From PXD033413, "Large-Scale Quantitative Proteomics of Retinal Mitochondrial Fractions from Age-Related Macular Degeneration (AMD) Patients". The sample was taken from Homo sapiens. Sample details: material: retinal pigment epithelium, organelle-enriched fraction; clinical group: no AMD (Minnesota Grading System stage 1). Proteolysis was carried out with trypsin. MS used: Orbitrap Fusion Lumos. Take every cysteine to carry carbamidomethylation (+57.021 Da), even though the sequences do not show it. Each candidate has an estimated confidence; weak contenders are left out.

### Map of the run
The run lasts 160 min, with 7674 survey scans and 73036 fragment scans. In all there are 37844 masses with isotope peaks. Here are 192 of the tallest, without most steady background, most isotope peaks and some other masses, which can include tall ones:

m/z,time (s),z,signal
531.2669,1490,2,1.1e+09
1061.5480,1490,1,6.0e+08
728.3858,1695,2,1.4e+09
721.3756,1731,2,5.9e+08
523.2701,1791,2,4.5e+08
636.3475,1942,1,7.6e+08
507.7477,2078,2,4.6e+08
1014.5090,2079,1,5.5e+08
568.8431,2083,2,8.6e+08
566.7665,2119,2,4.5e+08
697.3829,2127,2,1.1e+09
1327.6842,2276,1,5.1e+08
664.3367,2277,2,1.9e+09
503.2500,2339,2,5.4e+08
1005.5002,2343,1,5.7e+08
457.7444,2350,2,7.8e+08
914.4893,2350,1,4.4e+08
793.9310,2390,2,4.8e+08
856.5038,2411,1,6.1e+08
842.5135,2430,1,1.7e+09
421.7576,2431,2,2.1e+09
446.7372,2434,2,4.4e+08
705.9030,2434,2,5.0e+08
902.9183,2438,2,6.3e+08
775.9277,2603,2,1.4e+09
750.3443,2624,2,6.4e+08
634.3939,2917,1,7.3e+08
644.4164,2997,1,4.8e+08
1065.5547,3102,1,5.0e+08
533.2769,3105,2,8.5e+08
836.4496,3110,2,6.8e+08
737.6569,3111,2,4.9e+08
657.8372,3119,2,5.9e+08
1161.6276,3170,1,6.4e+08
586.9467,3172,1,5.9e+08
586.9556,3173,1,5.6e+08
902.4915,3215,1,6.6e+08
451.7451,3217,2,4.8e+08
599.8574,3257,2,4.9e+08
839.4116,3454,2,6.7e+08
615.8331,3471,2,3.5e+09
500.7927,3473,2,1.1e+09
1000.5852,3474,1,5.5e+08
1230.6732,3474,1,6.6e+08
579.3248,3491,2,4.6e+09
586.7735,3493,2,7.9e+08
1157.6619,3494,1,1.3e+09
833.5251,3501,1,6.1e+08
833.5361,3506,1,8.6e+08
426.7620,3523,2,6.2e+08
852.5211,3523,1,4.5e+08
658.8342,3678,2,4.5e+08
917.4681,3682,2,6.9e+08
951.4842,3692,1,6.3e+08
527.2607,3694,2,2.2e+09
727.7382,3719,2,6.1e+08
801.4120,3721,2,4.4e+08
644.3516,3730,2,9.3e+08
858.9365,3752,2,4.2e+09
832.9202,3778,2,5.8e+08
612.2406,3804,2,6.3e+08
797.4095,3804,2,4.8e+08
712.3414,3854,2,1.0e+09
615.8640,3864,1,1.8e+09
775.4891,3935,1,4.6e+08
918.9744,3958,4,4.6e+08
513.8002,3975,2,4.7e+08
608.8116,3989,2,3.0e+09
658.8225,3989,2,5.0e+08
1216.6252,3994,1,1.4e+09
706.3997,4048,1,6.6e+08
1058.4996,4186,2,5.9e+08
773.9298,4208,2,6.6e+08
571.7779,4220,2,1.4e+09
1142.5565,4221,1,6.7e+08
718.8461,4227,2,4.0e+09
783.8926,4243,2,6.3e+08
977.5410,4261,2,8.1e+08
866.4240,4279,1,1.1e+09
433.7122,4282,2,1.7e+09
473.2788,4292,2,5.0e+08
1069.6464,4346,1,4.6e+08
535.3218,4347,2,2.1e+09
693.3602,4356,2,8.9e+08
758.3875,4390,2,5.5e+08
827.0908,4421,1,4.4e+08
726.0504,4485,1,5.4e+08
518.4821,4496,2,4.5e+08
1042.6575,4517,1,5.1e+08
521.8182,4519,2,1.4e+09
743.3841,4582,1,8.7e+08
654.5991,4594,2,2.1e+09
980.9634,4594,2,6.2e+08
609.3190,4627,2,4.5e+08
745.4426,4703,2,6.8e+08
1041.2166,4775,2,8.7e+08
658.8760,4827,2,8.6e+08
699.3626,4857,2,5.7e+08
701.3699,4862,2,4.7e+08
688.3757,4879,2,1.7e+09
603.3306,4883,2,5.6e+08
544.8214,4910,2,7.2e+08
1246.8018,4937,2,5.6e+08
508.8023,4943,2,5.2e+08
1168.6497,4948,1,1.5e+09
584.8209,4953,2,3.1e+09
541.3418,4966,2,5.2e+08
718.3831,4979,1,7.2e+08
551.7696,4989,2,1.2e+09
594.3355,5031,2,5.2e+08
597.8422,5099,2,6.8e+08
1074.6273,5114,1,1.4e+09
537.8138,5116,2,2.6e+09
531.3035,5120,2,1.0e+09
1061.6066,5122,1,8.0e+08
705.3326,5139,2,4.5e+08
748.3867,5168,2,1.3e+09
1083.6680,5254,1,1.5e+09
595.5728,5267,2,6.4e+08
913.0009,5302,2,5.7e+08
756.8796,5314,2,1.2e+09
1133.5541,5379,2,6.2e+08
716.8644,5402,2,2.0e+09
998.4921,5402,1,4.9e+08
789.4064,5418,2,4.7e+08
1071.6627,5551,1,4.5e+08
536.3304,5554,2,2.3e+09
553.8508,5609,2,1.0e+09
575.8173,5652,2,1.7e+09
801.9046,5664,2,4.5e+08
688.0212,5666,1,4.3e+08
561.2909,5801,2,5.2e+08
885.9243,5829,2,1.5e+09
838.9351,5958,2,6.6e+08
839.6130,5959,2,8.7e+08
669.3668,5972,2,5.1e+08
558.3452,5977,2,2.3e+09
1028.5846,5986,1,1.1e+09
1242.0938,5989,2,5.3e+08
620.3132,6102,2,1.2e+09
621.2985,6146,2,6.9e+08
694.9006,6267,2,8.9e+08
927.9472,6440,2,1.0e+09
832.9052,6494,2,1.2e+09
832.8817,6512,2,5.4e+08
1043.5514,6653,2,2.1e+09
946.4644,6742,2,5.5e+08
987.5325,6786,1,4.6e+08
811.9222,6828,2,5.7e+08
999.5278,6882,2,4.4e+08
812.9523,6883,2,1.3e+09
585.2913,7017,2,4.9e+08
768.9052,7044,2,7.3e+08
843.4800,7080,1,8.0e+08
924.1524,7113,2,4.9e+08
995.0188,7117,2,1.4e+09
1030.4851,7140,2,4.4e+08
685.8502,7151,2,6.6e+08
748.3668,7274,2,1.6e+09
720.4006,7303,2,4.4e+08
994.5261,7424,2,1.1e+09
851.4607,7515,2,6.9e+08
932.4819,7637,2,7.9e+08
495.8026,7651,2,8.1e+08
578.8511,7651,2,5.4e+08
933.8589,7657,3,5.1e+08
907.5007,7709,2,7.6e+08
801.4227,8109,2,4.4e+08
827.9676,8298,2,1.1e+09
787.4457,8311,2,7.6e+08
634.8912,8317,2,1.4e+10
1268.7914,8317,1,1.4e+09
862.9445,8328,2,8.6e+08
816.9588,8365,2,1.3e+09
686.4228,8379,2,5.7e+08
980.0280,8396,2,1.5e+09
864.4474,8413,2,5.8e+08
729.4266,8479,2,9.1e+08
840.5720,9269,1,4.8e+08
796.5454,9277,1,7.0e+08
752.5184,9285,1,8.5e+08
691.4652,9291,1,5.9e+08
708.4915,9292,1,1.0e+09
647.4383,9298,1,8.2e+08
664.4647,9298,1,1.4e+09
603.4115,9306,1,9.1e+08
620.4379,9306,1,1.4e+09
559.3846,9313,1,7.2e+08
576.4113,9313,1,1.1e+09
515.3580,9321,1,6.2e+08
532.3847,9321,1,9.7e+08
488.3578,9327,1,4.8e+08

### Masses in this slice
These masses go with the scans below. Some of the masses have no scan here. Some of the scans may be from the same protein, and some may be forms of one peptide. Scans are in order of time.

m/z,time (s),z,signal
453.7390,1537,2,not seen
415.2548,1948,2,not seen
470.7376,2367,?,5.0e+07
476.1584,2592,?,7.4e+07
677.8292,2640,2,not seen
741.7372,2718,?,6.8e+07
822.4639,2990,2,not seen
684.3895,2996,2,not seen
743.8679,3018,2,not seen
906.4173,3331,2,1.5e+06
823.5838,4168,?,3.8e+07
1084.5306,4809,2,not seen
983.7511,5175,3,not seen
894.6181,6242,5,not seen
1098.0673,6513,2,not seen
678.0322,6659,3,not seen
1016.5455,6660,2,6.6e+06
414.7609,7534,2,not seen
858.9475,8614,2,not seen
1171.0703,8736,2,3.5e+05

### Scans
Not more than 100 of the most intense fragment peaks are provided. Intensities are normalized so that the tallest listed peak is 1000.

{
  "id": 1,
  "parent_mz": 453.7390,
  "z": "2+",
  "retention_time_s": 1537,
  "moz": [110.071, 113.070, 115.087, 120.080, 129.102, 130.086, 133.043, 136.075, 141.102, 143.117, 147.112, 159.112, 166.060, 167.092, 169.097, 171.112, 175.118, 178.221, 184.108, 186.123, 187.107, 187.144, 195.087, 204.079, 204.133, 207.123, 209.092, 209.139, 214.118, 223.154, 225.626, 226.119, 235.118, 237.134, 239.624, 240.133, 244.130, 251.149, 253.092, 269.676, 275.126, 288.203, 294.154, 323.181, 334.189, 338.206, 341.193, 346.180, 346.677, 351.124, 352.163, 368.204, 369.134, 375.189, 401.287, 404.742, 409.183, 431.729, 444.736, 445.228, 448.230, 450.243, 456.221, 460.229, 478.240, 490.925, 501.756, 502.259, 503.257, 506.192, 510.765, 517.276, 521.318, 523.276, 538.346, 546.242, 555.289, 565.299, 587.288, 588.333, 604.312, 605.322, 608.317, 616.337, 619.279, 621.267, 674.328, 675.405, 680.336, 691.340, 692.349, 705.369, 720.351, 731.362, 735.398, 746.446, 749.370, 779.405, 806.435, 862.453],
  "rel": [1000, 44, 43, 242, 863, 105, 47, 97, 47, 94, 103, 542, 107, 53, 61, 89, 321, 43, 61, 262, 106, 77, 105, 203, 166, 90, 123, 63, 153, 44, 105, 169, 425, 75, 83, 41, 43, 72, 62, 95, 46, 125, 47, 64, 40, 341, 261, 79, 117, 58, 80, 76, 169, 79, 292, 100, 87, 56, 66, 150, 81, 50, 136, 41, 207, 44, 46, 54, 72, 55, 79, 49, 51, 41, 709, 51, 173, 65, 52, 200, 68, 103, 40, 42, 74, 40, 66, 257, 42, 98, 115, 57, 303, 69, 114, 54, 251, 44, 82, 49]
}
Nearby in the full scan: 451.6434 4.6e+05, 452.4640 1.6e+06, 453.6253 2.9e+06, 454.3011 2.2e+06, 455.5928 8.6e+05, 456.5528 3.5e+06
Candidate: CAHHLIR, confident, 99%
From: NADH dehydrogenase [ubiquinone] 1 beta subcomplex subunit 7 (NDUFB7, P17568)
Fragment ions: Imm-H at 110.071, a(1) at 133.043, y(1) at 175.118, a(2) at 204.079, y(4)(2+) at 269.676, y(2) at 288.203, y(5)(2+) at 338.206, b(3)-H2O at 351.124, b(3) at 369.134, y(3) at 401.287, parent-H2O(2+) at 444.736, parent-NH3(2+) at 445.228, b(4) at 506.192, y(4)-NH3 at 521.318, y(4) at 538.346, b(5) at 619.279, y(5) at 675.405, y(6) at 746.446

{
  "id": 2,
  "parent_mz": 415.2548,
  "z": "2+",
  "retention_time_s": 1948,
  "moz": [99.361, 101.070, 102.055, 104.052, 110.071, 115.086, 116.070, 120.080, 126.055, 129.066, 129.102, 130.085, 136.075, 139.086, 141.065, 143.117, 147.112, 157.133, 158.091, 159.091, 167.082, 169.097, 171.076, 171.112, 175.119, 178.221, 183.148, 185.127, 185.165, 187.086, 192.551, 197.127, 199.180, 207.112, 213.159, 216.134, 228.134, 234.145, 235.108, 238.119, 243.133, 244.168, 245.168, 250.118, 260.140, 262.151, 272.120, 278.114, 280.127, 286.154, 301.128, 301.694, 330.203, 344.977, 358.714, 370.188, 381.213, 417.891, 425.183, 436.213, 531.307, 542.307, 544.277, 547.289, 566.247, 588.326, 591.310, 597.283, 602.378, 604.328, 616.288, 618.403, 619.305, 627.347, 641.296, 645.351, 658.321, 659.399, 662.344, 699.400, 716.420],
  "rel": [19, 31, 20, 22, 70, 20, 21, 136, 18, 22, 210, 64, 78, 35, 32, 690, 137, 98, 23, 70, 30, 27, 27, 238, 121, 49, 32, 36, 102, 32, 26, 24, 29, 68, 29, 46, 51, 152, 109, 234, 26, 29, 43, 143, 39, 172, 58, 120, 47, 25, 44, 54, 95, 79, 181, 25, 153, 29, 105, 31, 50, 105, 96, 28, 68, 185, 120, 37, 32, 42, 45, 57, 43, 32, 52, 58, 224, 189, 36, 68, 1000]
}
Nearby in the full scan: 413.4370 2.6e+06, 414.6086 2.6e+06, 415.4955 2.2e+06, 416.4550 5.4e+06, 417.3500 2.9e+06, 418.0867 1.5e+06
Candidate: IGGWLRK, tentative, 55%; or other, tentative, 45%
From: CD63 antigen (CD63, P08962) (or a close relative), if the peptide is right
Fragment ions: y(1)-H2O at 129.102, y(1)-NH3 at 130.085, a(2) at 143.117, y(1) at 147.112, Imm-W at 159.091, b(2) at 171.112, b(3) at 228.134, internal GGW at 301.128, y(4)(2+) at 301.694, y(5)(2+) at 330.203, y(6)(2+) at 358.714, y(4) at 602.378, y(5) at 659.399, y(6)-NH3 at 699.400, y(6) at 716.420

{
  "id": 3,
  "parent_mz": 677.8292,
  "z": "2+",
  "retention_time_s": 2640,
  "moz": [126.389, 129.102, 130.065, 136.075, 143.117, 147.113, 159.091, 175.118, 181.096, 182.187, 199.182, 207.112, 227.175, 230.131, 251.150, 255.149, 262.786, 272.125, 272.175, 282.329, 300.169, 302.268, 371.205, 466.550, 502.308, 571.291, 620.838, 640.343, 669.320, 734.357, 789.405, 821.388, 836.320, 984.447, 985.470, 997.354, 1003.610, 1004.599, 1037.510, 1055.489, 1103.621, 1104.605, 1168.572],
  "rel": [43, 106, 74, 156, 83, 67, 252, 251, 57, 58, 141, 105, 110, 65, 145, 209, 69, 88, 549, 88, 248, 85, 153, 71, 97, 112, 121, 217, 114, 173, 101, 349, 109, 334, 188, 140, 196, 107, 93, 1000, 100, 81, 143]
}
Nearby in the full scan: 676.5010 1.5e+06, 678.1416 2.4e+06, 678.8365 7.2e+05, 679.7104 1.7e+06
Candidate: WLAYSYASTHR, confident, 99%
From: Inactive carboxypeptidase-like protein X2 (CPXM2, Q8N436)
Fragment ions: Imm-Y at 136.075, Imm-W at 159.091, y(1) at 175.118, a(2) at 272.175, b(2) at 300.169, b(3) at 371.205, y(5) at 571.291, parent-NH3(2+) at 669.320, y(6) at 734.357, y(7) at 821.388, y(8) at 984.447, y(9) at 1055.489, y(10) at 1168.572

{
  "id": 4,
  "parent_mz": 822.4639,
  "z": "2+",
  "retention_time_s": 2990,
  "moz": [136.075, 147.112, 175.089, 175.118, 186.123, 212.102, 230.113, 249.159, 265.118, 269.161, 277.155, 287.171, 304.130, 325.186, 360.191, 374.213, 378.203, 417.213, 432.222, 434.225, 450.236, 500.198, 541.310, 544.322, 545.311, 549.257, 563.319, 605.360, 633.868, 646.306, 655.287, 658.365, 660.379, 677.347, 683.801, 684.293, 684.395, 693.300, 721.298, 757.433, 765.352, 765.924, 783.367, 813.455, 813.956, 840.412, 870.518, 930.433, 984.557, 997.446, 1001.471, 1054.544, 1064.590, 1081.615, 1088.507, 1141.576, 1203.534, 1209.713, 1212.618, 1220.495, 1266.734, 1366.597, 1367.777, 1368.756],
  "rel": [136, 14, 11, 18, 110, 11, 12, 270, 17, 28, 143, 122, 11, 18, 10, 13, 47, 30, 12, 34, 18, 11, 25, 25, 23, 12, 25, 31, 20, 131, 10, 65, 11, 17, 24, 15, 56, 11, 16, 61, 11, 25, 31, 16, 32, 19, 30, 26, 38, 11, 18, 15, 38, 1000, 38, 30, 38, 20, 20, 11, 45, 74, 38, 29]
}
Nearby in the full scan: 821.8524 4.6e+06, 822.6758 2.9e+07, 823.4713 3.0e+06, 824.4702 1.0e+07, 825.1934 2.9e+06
Candidate: LYTGKPNLVNGLQAR, confident, 99%
From: Ergosterol biosynthetic protein 28 homolog (ERG28, Q9UKR5)
Fragment ions: Imm-Y at 136.075, y(1) at 175.118, internal GK at 186.123, internal PN at 212.102, a(2) at 249.159, internal YT at 265.118, internal TGK-H2O at 269.161, b(2) at 277.155, internal TGK at 287.171, internal PNL at 325.186, b(3)-H2O at 360.191, y(3) at 374.213, b(3) at 378.203, b(4)-H2O at 417.213, internal YTGK at 450.236, y(10)(2+) at 541.310, y(5) at 544.322, b(5)-H2O at 545.311, b(5) at 563.319, y(11)(2+) at 605.360, y(12)(2+) at 633.868, y(6) at 658.365, b(6) at 660.379, y(13)(2+) at 684.395, y(7) at 757.433, y(14)(2+) at 765.924, parent-H2O(2+) at 813.455, parent-NH3(2+) at 813.956, y(8) at 870.518, y(9) at 984.557, y(10)-NH3 at 1064.590, y(10) at 1081.615, y(11) at 1209.713, y(12) at 1266.734, y(13) at 1367.777
Likely co-fragmented peptide: YIYDSAFHPDTGEK, charge 2, m/z 821.87; its peaks: y(1) at 147.112, y(4) at 434.225, y(6) at 646.306, y(7) at 783.367, y(8) at 930.433, b(8) at 997.446, y(9) at 1001.471, y(10) at 1088.507, y(11) at 1203.534, y(12) at 1366.597

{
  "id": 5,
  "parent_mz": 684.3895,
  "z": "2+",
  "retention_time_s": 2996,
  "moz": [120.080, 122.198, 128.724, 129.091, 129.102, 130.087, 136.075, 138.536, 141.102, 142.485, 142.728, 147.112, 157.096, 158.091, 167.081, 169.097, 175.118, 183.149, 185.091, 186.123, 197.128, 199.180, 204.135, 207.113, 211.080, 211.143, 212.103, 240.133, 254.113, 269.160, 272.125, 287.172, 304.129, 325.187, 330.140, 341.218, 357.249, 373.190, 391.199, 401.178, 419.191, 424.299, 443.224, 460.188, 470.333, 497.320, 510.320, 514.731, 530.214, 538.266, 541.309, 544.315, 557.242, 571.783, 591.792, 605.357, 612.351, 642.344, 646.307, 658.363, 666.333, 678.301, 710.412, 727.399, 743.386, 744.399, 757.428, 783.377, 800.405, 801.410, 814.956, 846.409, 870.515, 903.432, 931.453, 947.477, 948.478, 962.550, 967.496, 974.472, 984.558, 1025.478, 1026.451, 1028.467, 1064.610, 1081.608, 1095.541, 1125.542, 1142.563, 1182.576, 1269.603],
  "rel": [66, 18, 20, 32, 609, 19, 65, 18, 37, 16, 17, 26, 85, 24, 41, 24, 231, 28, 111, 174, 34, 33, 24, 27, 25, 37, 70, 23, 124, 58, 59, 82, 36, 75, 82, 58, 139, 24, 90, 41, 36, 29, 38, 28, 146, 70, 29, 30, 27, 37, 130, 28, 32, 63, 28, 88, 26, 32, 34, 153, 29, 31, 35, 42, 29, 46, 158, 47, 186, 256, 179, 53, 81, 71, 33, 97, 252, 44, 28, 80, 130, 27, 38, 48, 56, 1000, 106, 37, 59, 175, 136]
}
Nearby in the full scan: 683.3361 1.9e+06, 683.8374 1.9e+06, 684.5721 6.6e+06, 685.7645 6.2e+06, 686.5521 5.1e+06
Relative to scan 4, the neutral mass is about 276.15 Da lighter. Recurring here: scan 4's y(5), y(6), y(7), y(8), y(9), y(10), y(10)(2+) and y(11)(2+). Moved by the same mass: that scan's b(5) to 287.172 (b(3) here).
Candidate: TGKPNLVNGLQAR, confident, 99%
From: Ergosterol biosynthetic protein 28 homolog (ERG28, Q9UKR5)
Fragment ions: y(1)-NH3 at 158.091, y(1) at 175.118, b(3)-H2O at 269.160, b(3) at 287.172, internal PNL at 325.187, y(10)(2+) at 541.309, y(5) at 544.315, y(11)(2+) at 605.357, y(6) at 658.363, b(7) at 710.412, y(7) at 757.428, y(8) at 870.515, y(9) at 984.558, y(10) at 1081.608

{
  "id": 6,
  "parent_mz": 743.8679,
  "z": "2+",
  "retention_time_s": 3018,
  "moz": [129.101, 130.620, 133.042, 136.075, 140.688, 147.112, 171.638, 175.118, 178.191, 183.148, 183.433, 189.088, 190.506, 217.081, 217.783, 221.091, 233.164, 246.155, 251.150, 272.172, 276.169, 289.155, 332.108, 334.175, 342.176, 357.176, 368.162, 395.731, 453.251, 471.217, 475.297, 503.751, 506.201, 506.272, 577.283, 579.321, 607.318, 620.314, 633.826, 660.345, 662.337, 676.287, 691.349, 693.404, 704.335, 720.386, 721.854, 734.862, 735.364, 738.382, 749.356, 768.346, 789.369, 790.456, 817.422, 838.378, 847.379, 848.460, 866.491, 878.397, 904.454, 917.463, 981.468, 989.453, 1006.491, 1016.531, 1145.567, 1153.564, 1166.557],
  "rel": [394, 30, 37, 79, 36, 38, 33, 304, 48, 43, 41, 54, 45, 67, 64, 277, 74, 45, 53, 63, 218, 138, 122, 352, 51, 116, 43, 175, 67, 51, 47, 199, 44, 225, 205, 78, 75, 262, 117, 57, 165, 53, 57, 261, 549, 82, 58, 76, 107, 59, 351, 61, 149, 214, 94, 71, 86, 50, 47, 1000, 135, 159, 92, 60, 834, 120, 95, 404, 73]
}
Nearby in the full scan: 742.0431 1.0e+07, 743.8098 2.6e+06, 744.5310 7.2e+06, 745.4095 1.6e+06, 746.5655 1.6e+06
Candidate: YGLFKEENPYAR, confident, 99%
From: Pituitary tumor-transforming gene 1 protein-interacting protein (PTTG1IP, P53801)
Fragment ions: Imm-Y at 136.075, y(1) at 175.118, b(2) at 221.091, y(2) at 246.155, internal FK at 276.169, b(3) at 334.175, y(8)(2+) at 503.751, y(4) at 506.272, y(9)(2+) at 577.283, y(5) at 620.314, y(10)(2+) at 633.826, y(11)(2+) at 662.337, parent-H2O(2+) at 734.862, parent-H2O(2+)+i at 735.364, b(6) at 738.382, y(6) at 749.356, y(7) at 878.397, b(8) at 981.468, y(8) at 1006.491, y(9) at 1153.564
Likely co-fragmented peptide: LENIHLAGQMMHCSACSENPPAGIAHK, charge 4, m/z 744.09; its peaks: y(1) at 147.112, b(3) at 357.176, b(5) at 607.318, y(7) at 693.404, y(8) at 790.456, b(8) at 848.460

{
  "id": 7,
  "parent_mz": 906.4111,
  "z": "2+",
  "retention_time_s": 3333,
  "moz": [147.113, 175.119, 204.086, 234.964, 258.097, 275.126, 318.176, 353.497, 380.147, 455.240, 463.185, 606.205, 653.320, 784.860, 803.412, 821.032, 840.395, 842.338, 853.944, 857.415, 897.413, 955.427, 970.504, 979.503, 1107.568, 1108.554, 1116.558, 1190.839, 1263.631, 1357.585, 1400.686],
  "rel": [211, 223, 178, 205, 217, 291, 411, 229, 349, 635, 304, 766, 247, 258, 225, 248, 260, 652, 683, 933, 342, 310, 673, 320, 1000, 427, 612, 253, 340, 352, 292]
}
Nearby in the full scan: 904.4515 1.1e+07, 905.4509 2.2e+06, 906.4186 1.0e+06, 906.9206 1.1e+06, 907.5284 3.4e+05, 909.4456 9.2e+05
Candidate: [-17.0265]-QDTYDVHLSLSDHGNK, fairly confident, 90%
From: Cadherin-3 (CDH3, P22223)
Fragment ions: y(1) at 147.113, y(3) at 318.176, internal DTY at 380.147, y(4) at 455.240, b(5) at 606.205, y(14)-NH3(2+) at 784.860, y(8)-NH3 at 840.395, b(7) at 842.338, y(8) at 857.415, parent-H2O(2+) at 897.413, b(8) at 955.427, y(9) at 970.504, y(10) at 1107.568, b(12) at 1357.585

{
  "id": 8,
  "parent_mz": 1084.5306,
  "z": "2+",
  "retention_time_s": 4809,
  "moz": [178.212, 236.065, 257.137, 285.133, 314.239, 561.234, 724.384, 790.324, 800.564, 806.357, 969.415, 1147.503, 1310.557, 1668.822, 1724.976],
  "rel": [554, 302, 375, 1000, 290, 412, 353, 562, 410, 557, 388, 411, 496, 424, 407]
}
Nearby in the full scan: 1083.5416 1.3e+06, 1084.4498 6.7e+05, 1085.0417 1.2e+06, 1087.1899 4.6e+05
Candidate: HFTNPYCNIYLNSVQVAK, tentative, 60%; or other, tentative, 40%
From: Ras GTPase-activating protein 1 (RASA1, P20936), if the peptide is right
Fragment ions: a(2) at 257.137, b(2) at 285.133, b(9) at 1147.503, b(10) at 1310.557, y(14) at 1668.822

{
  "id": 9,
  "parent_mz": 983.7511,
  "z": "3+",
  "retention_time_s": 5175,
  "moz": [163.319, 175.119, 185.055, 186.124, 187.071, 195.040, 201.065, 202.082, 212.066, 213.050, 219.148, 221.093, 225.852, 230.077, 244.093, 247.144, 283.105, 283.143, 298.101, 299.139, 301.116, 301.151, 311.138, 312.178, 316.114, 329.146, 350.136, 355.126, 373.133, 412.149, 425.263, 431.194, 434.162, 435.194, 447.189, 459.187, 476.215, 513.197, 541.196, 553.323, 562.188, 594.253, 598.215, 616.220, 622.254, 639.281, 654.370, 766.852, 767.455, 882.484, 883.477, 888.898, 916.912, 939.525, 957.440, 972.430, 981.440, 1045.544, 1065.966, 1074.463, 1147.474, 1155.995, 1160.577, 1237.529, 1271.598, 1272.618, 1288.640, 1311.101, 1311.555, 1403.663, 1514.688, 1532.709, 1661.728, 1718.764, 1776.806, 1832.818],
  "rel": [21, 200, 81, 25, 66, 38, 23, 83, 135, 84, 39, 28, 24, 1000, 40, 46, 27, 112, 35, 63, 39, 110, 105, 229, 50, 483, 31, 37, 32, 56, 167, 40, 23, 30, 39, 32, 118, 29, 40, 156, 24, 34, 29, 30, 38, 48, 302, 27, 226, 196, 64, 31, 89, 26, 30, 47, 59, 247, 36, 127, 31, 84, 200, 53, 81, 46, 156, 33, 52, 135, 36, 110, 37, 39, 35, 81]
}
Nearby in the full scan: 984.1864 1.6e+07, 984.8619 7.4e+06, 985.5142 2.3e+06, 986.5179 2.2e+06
Candidate: DNVFYYGEEGGGEEDQDYDITQLHR, confident, 99%
From: Cadherin-3 (CDH3, P22223)
Fragment ions: y(1) at 175.119, internal GE at 187.071, a(2) at 202.082, b(2)-H2O at 212.066, b(2)-NH3 at 213.050, internal VF-CO at 219.148, internal YG at 221.093, b(2) at 230.077, internal DQ at 244.093, internal VF at 247.144, internal EGGG at 301.116, a(3) at 301.151, b(3)-H2O at 311.138, y(2) at 312.178, internal GEE at 316.114, b(3) at 329.146, internal YGE at 350.136, y(3) at 425.263, b(4)-NH3 at 459.187, b(4) at 476.215, internal YYGE at 513.197, y(4) at 553.323, b(5)-NH3 at 622.254, b(5) at 639.281, y(5) at 654.370, y(12)(2+) at 766.852, y(6) at 767.455, y(7) at 882.484, y(16)(2+) at 916.912, y(17)-H2O(2+) at 972.430, y(17)(2+) at 981.440, y(8) at 1045.544, y(19)-NH3(2+) at 1065.966, y(19)(2+) at 1074.463, y(20)-NH3(2+) at 1147.474, y(20)(2+) at 1155.995, y(9) at 1160.577, y(21)(2+) at 1237.529, y(10)-NH3 at 1271.598, y(10) at 1288.640, y(11) at 1403.663, y(12)-H2O at 1514.688, y(12) at 1532.709, y(13) at 1661.728, y(14) at 1718.764, y(16) at 1832.818

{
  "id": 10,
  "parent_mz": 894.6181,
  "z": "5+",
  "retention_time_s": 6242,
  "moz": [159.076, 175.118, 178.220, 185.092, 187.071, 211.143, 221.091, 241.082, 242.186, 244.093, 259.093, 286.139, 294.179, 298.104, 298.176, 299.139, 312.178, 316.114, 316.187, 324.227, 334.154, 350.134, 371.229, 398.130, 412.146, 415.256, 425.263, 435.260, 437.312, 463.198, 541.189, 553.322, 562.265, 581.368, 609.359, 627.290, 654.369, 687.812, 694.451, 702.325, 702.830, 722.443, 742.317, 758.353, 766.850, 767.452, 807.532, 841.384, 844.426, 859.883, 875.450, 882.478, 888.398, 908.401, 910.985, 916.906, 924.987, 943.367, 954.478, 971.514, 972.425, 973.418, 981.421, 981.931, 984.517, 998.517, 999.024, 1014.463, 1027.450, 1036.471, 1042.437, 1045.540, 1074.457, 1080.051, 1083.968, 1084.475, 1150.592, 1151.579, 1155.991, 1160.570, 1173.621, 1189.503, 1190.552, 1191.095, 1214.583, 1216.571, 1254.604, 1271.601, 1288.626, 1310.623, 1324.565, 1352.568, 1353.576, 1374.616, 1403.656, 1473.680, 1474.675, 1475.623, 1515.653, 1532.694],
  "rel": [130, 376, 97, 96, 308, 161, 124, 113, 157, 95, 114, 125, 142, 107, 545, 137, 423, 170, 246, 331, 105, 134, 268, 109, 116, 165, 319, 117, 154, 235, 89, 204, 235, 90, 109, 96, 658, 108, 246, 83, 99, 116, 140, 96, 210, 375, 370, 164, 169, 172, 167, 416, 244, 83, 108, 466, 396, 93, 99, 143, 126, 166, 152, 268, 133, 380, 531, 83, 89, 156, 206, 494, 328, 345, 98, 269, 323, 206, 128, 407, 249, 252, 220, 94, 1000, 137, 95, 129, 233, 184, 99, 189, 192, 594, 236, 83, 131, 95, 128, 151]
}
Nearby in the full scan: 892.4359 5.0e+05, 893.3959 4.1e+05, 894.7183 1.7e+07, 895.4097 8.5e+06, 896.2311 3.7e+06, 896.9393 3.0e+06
Relative to scan 9, the neutral mass is about 1519.82 Da heavier. The peaks in common include that scan's y(10), y(11), y(12), y(12)(2+), y(16)(2+), y(17)(2+), y(19)(2+) and y(20)(2+).
Candidate: IKEPLLLPEDDTRDNVFYYGEEGGGEEDQDYDITQLHR, confident, 99%
From: Cadherin-3 (CDH3, P22223)
Fragment ions: internal GE-CO at 159.076, y(1) at 175.118, internal GE at 187.071, internal PL at 211.143, internal YG at 221.091, internal EE-H2O at 241.082, b(2) at 242.186, internal DQ at 244.093, internal EE at 259.093, internal GEE-H2O at 298.104, y(2) at 312.178, internal GEE at 316.114, internal PLL at 324.227, internal YGE at 350.134, b(3) at 371.229, y(3) at 425.263, internal PLLL at 437.312, y(4) at 553.322, b(5) at 581.368, y(5) at 654.369, b(6) at 694.451, y(11)(2+) at 702.325, y(11)(2+)+i at 702.830, y(12)(2+) at 766.850, y(6) at 767.452, b(7) at 807.532, y(14)(2+) at 859.883, b(15)(2+) at 875.450, y(7) at 882.478, y(15)(2+) at 888.398, y(16)-NH3(2+) at 908.401, y(16)(2+) at 916.906, b(16)(2+) at 924.987, y(17)-H2O(2+) at 972.425, y(17)(2+) at 981.421, b(17)(2+) at 998.517, b(17)(2+)+i at 999.024, y(8) at 1045.540, y(19)(2+) at 1074.457, b(18)(2+) at 1080.051, y(20)(2+) at 1155.991, y(9) at 1160.570, b(21)(2+) at 1254.604, y(10)-NH3 at 1271.601, y(10) at 1288.626, b(22)-NH3(2+) at 1310.623, y(11) at 1403.656, y(12)-NH3 at 1515.653, y(12) at 1532.694
Likely co-fragmented peptide: TTLVCPYLVDTGM[+15.9949]FR, charge 2, m/z 894.94; its peaks: b(3) at 316.187, b(4) at 415.256, y(5) at 627.290, y(6) at 742.317, y(7) at 841.384, y(10) at 1214.583, y(11) at 1374.616, y(12) at 1473.680

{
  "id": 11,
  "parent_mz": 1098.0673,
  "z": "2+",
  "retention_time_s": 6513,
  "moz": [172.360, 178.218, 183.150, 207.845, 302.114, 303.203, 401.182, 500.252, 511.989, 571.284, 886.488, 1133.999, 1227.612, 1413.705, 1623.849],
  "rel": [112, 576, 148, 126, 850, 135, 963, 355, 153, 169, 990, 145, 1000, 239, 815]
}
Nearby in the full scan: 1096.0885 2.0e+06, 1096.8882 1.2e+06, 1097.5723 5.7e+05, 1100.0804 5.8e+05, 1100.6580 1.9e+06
Candidate: DWVVAPISVPEN[+0.9840]GKGPFPQR via the M+1 peak, fairly confident, 85%; or other, doubtful, 15%
From: Cadherin-3 (CDH3, P22223)
Fragment ions: b(2) at 302.114, b(3) at 401.182, b(4) at 500.252, b(5) at 571.284, y(8) at 886.488, y(11) at 1227.612, y(13) at 1413.705, y(15) at 1623.849

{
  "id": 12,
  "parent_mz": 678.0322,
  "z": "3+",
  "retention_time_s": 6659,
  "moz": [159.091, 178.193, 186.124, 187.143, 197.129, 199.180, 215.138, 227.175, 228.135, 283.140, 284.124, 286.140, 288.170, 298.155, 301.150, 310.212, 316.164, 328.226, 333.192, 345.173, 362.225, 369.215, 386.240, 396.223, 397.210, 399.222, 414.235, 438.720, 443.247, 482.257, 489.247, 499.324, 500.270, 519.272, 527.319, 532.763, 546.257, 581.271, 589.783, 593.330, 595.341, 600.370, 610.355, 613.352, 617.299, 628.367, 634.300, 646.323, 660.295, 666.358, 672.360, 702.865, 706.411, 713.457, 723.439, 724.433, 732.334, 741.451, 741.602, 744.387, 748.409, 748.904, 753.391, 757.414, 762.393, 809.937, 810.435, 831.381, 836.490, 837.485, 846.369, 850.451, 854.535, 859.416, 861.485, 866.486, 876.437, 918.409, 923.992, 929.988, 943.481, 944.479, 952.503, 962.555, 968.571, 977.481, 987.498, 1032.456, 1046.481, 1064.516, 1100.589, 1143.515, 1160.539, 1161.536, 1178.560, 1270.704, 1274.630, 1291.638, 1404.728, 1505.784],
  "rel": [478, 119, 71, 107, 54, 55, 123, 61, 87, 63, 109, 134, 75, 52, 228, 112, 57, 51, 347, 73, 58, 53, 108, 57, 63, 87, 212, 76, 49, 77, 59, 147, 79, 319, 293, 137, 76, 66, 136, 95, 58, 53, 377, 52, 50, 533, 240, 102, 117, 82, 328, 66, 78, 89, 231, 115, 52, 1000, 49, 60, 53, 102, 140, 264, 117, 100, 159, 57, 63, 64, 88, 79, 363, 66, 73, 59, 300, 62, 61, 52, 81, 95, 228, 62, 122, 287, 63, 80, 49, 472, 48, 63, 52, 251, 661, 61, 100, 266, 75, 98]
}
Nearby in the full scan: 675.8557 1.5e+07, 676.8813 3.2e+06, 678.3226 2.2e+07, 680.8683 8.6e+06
Candidate: KGDILTLLNSTNKDWWK, confident, 99%
From: Spectrin alpha chain, non-erythrocytic 1 (SPTAN1, Q13813)
Fragment ions: Imm-W at 159.091, b(2) at 186.124, internal LT-CO at 187.143, internal LT-H2O at 197.129, internal IL-CO at 199.180, internal LT at 215.138, internal IL at 227.175, internal LN at 228.135, b(3)-H2O at 283.140, b(3)-NH3 at 284.124, internal GDI at 286.140, b(3) at 301.150, internal ILT-H2O at 310.212, y(2)-NH3 at 316.164, internal ILT at 328.226, y(2) at 333.192, b(7)-H2O(2+) at 362.225, a(4) at 386.240, b(4)-H2O at 396.223, b(4)-NH3 at 397.210, internal GDIL at 399.222, b(4) at 414.235, y(6)(2+) at 438.720, internal DILT at 443.247, y(7)(2+) at 489.247, a(5) at 499.324, y(3) at 519.272, b(5) at 527.319, y(8)(2+) at 532.763, y(9)-NH3(2+) at 581.271, y(9)(2+) at 589.783, a(6) at 600.370, b(6)-H2O at 610.355, b(6) at 628.367, y(4) at 634.300, y(10)(2+) at 646.323, parent-NH3(3+) at 672.360, y(11)(2+) at 702.865, a(7) at 713.457, b(7)-H2O at 723.439, b(7)-NH3 at 724.433, b(7) at 741.451, y(5)-H2O at 744.387, b(14)-H2O(2+) at 748.409, b(14)-NH3(2+) at 748.904, y(12)(2+) at 753.391, b(14)(2+) at 757.414, y(5) at 762.393, y(13)(2+) at 809.937, y(13)(2+)+i at 810.435, b(15)(2+) at 850.451, b(8) at 854.535, y(6)-NH3 at 859.416, y(14)(2+) at 866.486, y(6) at 876.437, y(15)(2+) at 923.992, y(16)(2+) at 952.503, b(9) at 968.571, y(7) at 977.481, y(8) at 1064.516, y(9)-H2O at 1160.539, y(9)-NH3 at 1161.536, y(9) at 1178.560, b(12) at 1270.704, y(10)-NH3 at 1274.630, y(10) at 1291.638, y(11) at 1404.728, y(12) at 1505.784

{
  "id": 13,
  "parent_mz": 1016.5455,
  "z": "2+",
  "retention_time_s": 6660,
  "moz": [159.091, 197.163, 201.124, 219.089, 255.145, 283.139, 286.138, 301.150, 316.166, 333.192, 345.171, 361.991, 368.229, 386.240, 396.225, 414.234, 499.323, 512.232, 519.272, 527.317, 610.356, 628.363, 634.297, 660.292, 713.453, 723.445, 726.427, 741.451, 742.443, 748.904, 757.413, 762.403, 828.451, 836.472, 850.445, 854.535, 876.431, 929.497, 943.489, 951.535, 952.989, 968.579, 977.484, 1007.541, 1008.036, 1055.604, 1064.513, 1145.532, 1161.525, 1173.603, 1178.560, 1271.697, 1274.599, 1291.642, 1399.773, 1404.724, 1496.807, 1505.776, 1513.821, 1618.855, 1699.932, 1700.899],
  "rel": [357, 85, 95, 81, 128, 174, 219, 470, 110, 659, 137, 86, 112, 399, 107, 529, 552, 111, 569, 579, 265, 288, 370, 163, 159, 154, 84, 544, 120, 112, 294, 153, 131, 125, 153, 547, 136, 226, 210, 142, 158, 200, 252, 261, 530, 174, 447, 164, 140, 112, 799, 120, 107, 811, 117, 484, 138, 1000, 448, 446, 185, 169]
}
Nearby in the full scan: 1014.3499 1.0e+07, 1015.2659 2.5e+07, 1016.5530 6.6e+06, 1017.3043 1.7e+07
The same neutral mass as scan 12, at another charge and at about the same time. Shared peaks include scan 12's y(4), y(6), y(7), y(8), y(9), y(10), y(11) and y(12).
Candidate: KGDILTLLNSTNKDWWK, confident, 99%
From: Spectrin alpha chain, non-erythrocytic 1 (SPTAN1, Q13813)
Fragment ions: Imm-W at 159.091, b(3)-H2O at 283.139, internal GDI at 286.138, b(3) at 301.150, y(2)-NH3 at 316.166, y(2) at 333.192, a(4) at 386.240, b(4)-H2O at 396.225, b(4) at 414.234, a(5) at 499.323, y(3) at 519.272, b(5) at 527.317, b(6)-H2O at 610.356, b(6) at 628.363, y(4) at 634.297, a(7) at 713.453, b(7)-H2O at 723.445, b(7) at 741.451, b(14)-NH3(2+) at 748.904, b(14)(2+) at 757.413, b(15)(2+) at 850.445, b(8) at 854.535, y(6) at 876.431, b(16)(2+) at 943.489, b(9) at 968.579, y(7) at 977.484, parent-H2O(2+) at 1007.541, parent-NH3(2+) at 1008.036, b(10) at 1055.604, y(8) at 1064.513, y(9)-NH3 at 1161.525, y(9) at 1178.560, y(10) at 1291.642, y(11) at 1404.724, b(14)-NH3 at 1496.807, y(12) at 1505.776, b(14) at 1513.821, y(13) at 1618.855

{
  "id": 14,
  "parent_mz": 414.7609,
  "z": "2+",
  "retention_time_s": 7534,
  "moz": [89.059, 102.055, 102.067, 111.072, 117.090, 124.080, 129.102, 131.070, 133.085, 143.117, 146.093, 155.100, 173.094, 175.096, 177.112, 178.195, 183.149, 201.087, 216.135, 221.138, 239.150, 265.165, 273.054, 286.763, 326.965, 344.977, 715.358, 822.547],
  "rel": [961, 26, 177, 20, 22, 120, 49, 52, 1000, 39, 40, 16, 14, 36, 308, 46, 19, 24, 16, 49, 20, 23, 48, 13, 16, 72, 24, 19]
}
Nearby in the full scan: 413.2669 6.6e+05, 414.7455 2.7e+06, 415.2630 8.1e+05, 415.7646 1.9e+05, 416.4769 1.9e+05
Candidate: KSGRKPR, tentative, 60%; or other, tentative, 40%
From: Protein TBATA (TBATA, Q96M53), if the peptide is right
Fragment ions: b(2) at 216.135

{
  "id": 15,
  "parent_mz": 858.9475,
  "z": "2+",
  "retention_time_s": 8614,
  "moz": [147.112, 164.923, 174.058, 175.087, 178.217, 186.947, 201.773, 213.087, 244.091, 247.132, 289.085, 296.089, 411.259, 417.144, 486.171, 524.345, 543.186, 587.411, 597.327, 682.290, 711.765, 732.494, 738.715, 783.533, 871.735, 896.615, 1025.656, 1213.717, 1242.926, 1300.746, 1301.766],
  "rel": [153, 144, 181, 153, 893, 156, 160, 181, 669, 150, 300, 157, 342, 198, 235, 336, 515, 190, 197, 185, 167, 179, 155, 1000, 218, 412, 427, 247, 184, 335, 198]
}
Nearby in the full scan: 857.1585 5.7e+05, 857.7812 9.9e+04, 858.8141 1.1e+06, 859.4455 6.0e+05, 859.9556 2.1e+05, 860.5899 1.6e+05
Candidate: [+42.0106]-MDQSGMEIPVTLIIK, confident, 99%
From: Homocysteine-responsive endoplasmic reticulum-resident ubiquitin-like domain member 2 protein (HERPUD2, Q9BSE4)
Fragment ions: y(1) at 147.112, b(1) at 174.058, internal DQ at 244.091, b(2) at 289.085, internal IPVT at 411.259, b(3) at 417.144, internal PVTLI at 524.345, b(5)-H2O at 543.186, y(5) at 587.411, y(7) at 783.533, y(8) at 896.615, y(9) at 1025.656, y(11) at 1213.717, y(12) at 1300.746

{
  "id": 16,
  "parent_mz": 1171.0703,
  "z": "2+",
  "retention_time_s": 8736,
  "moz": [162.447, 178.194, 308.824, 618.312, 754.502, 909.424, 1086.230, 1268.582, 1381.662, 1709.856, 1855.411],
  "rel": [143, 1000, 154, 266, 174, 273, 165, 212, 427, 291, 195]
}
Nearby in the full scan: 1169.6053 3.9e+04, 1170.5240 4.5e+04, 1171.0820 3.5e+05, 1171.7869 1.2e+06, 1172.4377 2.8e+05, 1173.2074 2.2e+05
Candidate: SGTTWVSQILDMIYQGGDLEK, fairly confident, 90%
From: Sulfotransferase 1A1 (SULT1A1, P50225) (or a close relative)
Fragment ions: y(6) at 618.312, y(8) at 909.424, y(11) at 1268.582, y(12) at 1381.662, y(15) at 1709.856

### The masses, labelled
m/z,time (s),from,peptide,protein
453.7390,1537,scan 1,CAHHLIR,NDUFB7
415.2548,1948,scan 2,IGGWLRK (uncertain),"CD63 (or a close relative), if the peptide is right"
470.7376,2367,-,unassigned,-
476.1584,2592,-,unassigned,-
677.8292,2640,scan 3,WLAYSYASTHR,CPXM2
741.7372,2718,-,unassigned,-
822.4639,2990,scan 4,LYTGKPNLVNGLQAR,ERG28
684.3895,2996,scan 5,TGKPNLVNGLQAR,ERG28
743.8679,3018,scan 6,YGLFKEENPYAR,PTTG1IP
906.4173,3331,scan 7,[-17.0265]-QDTYDVHLSLSDHGNK,CDH3
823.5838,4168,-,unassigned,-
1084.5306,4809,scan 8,HFTNPYCNIYLNSVQVAK (uncertain),"RASA1, if the peptide is right"
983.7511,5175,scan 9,DNVFYYGEEGGGEEDQDYDITQLHR,CDH3
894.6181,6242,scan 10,IKEPLLLPEDDTRDNVFYYGEEGGGEEDQDYDITQLHR,CDH3
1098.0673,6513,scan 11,DWVVAPISVPEN[+0.9840]GKGPFPQR via the M+1 peak,CDH3
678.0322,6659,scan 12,KGDILTLLNSTNKDWWK,SPTAN1
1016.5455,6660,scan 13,KGDILTLLNSTNKDWWK,SPTAN1
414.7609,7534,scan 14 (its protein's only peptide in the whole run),KSGRKPR (uncertain),"TBATA, if the peptide is right (rests on one peptide)"
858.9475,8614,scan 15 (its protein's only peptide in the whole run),[+42.0106]-MDQSGMEIPVTLIIK,HERPUD2 (rests on one peptide)
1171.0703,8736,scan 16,SGTTWVSQILDMIYQGGDLEK,SULT1A1 (or a close relative)

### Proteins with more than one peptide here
- Scans 4 and 5: 2 peptides of Ergosterol biosynthetic protein 28 homolog (ERG28, Q9UKR5). These scans cover residues 37-51 of its 140 residues.
- Scans 7, 9, 10 and 11: 4 peptides of Cadherin-3 (CDH3, P22223). These scans cover residues 108-127, 612-627 and 683-720 of its 829 residues.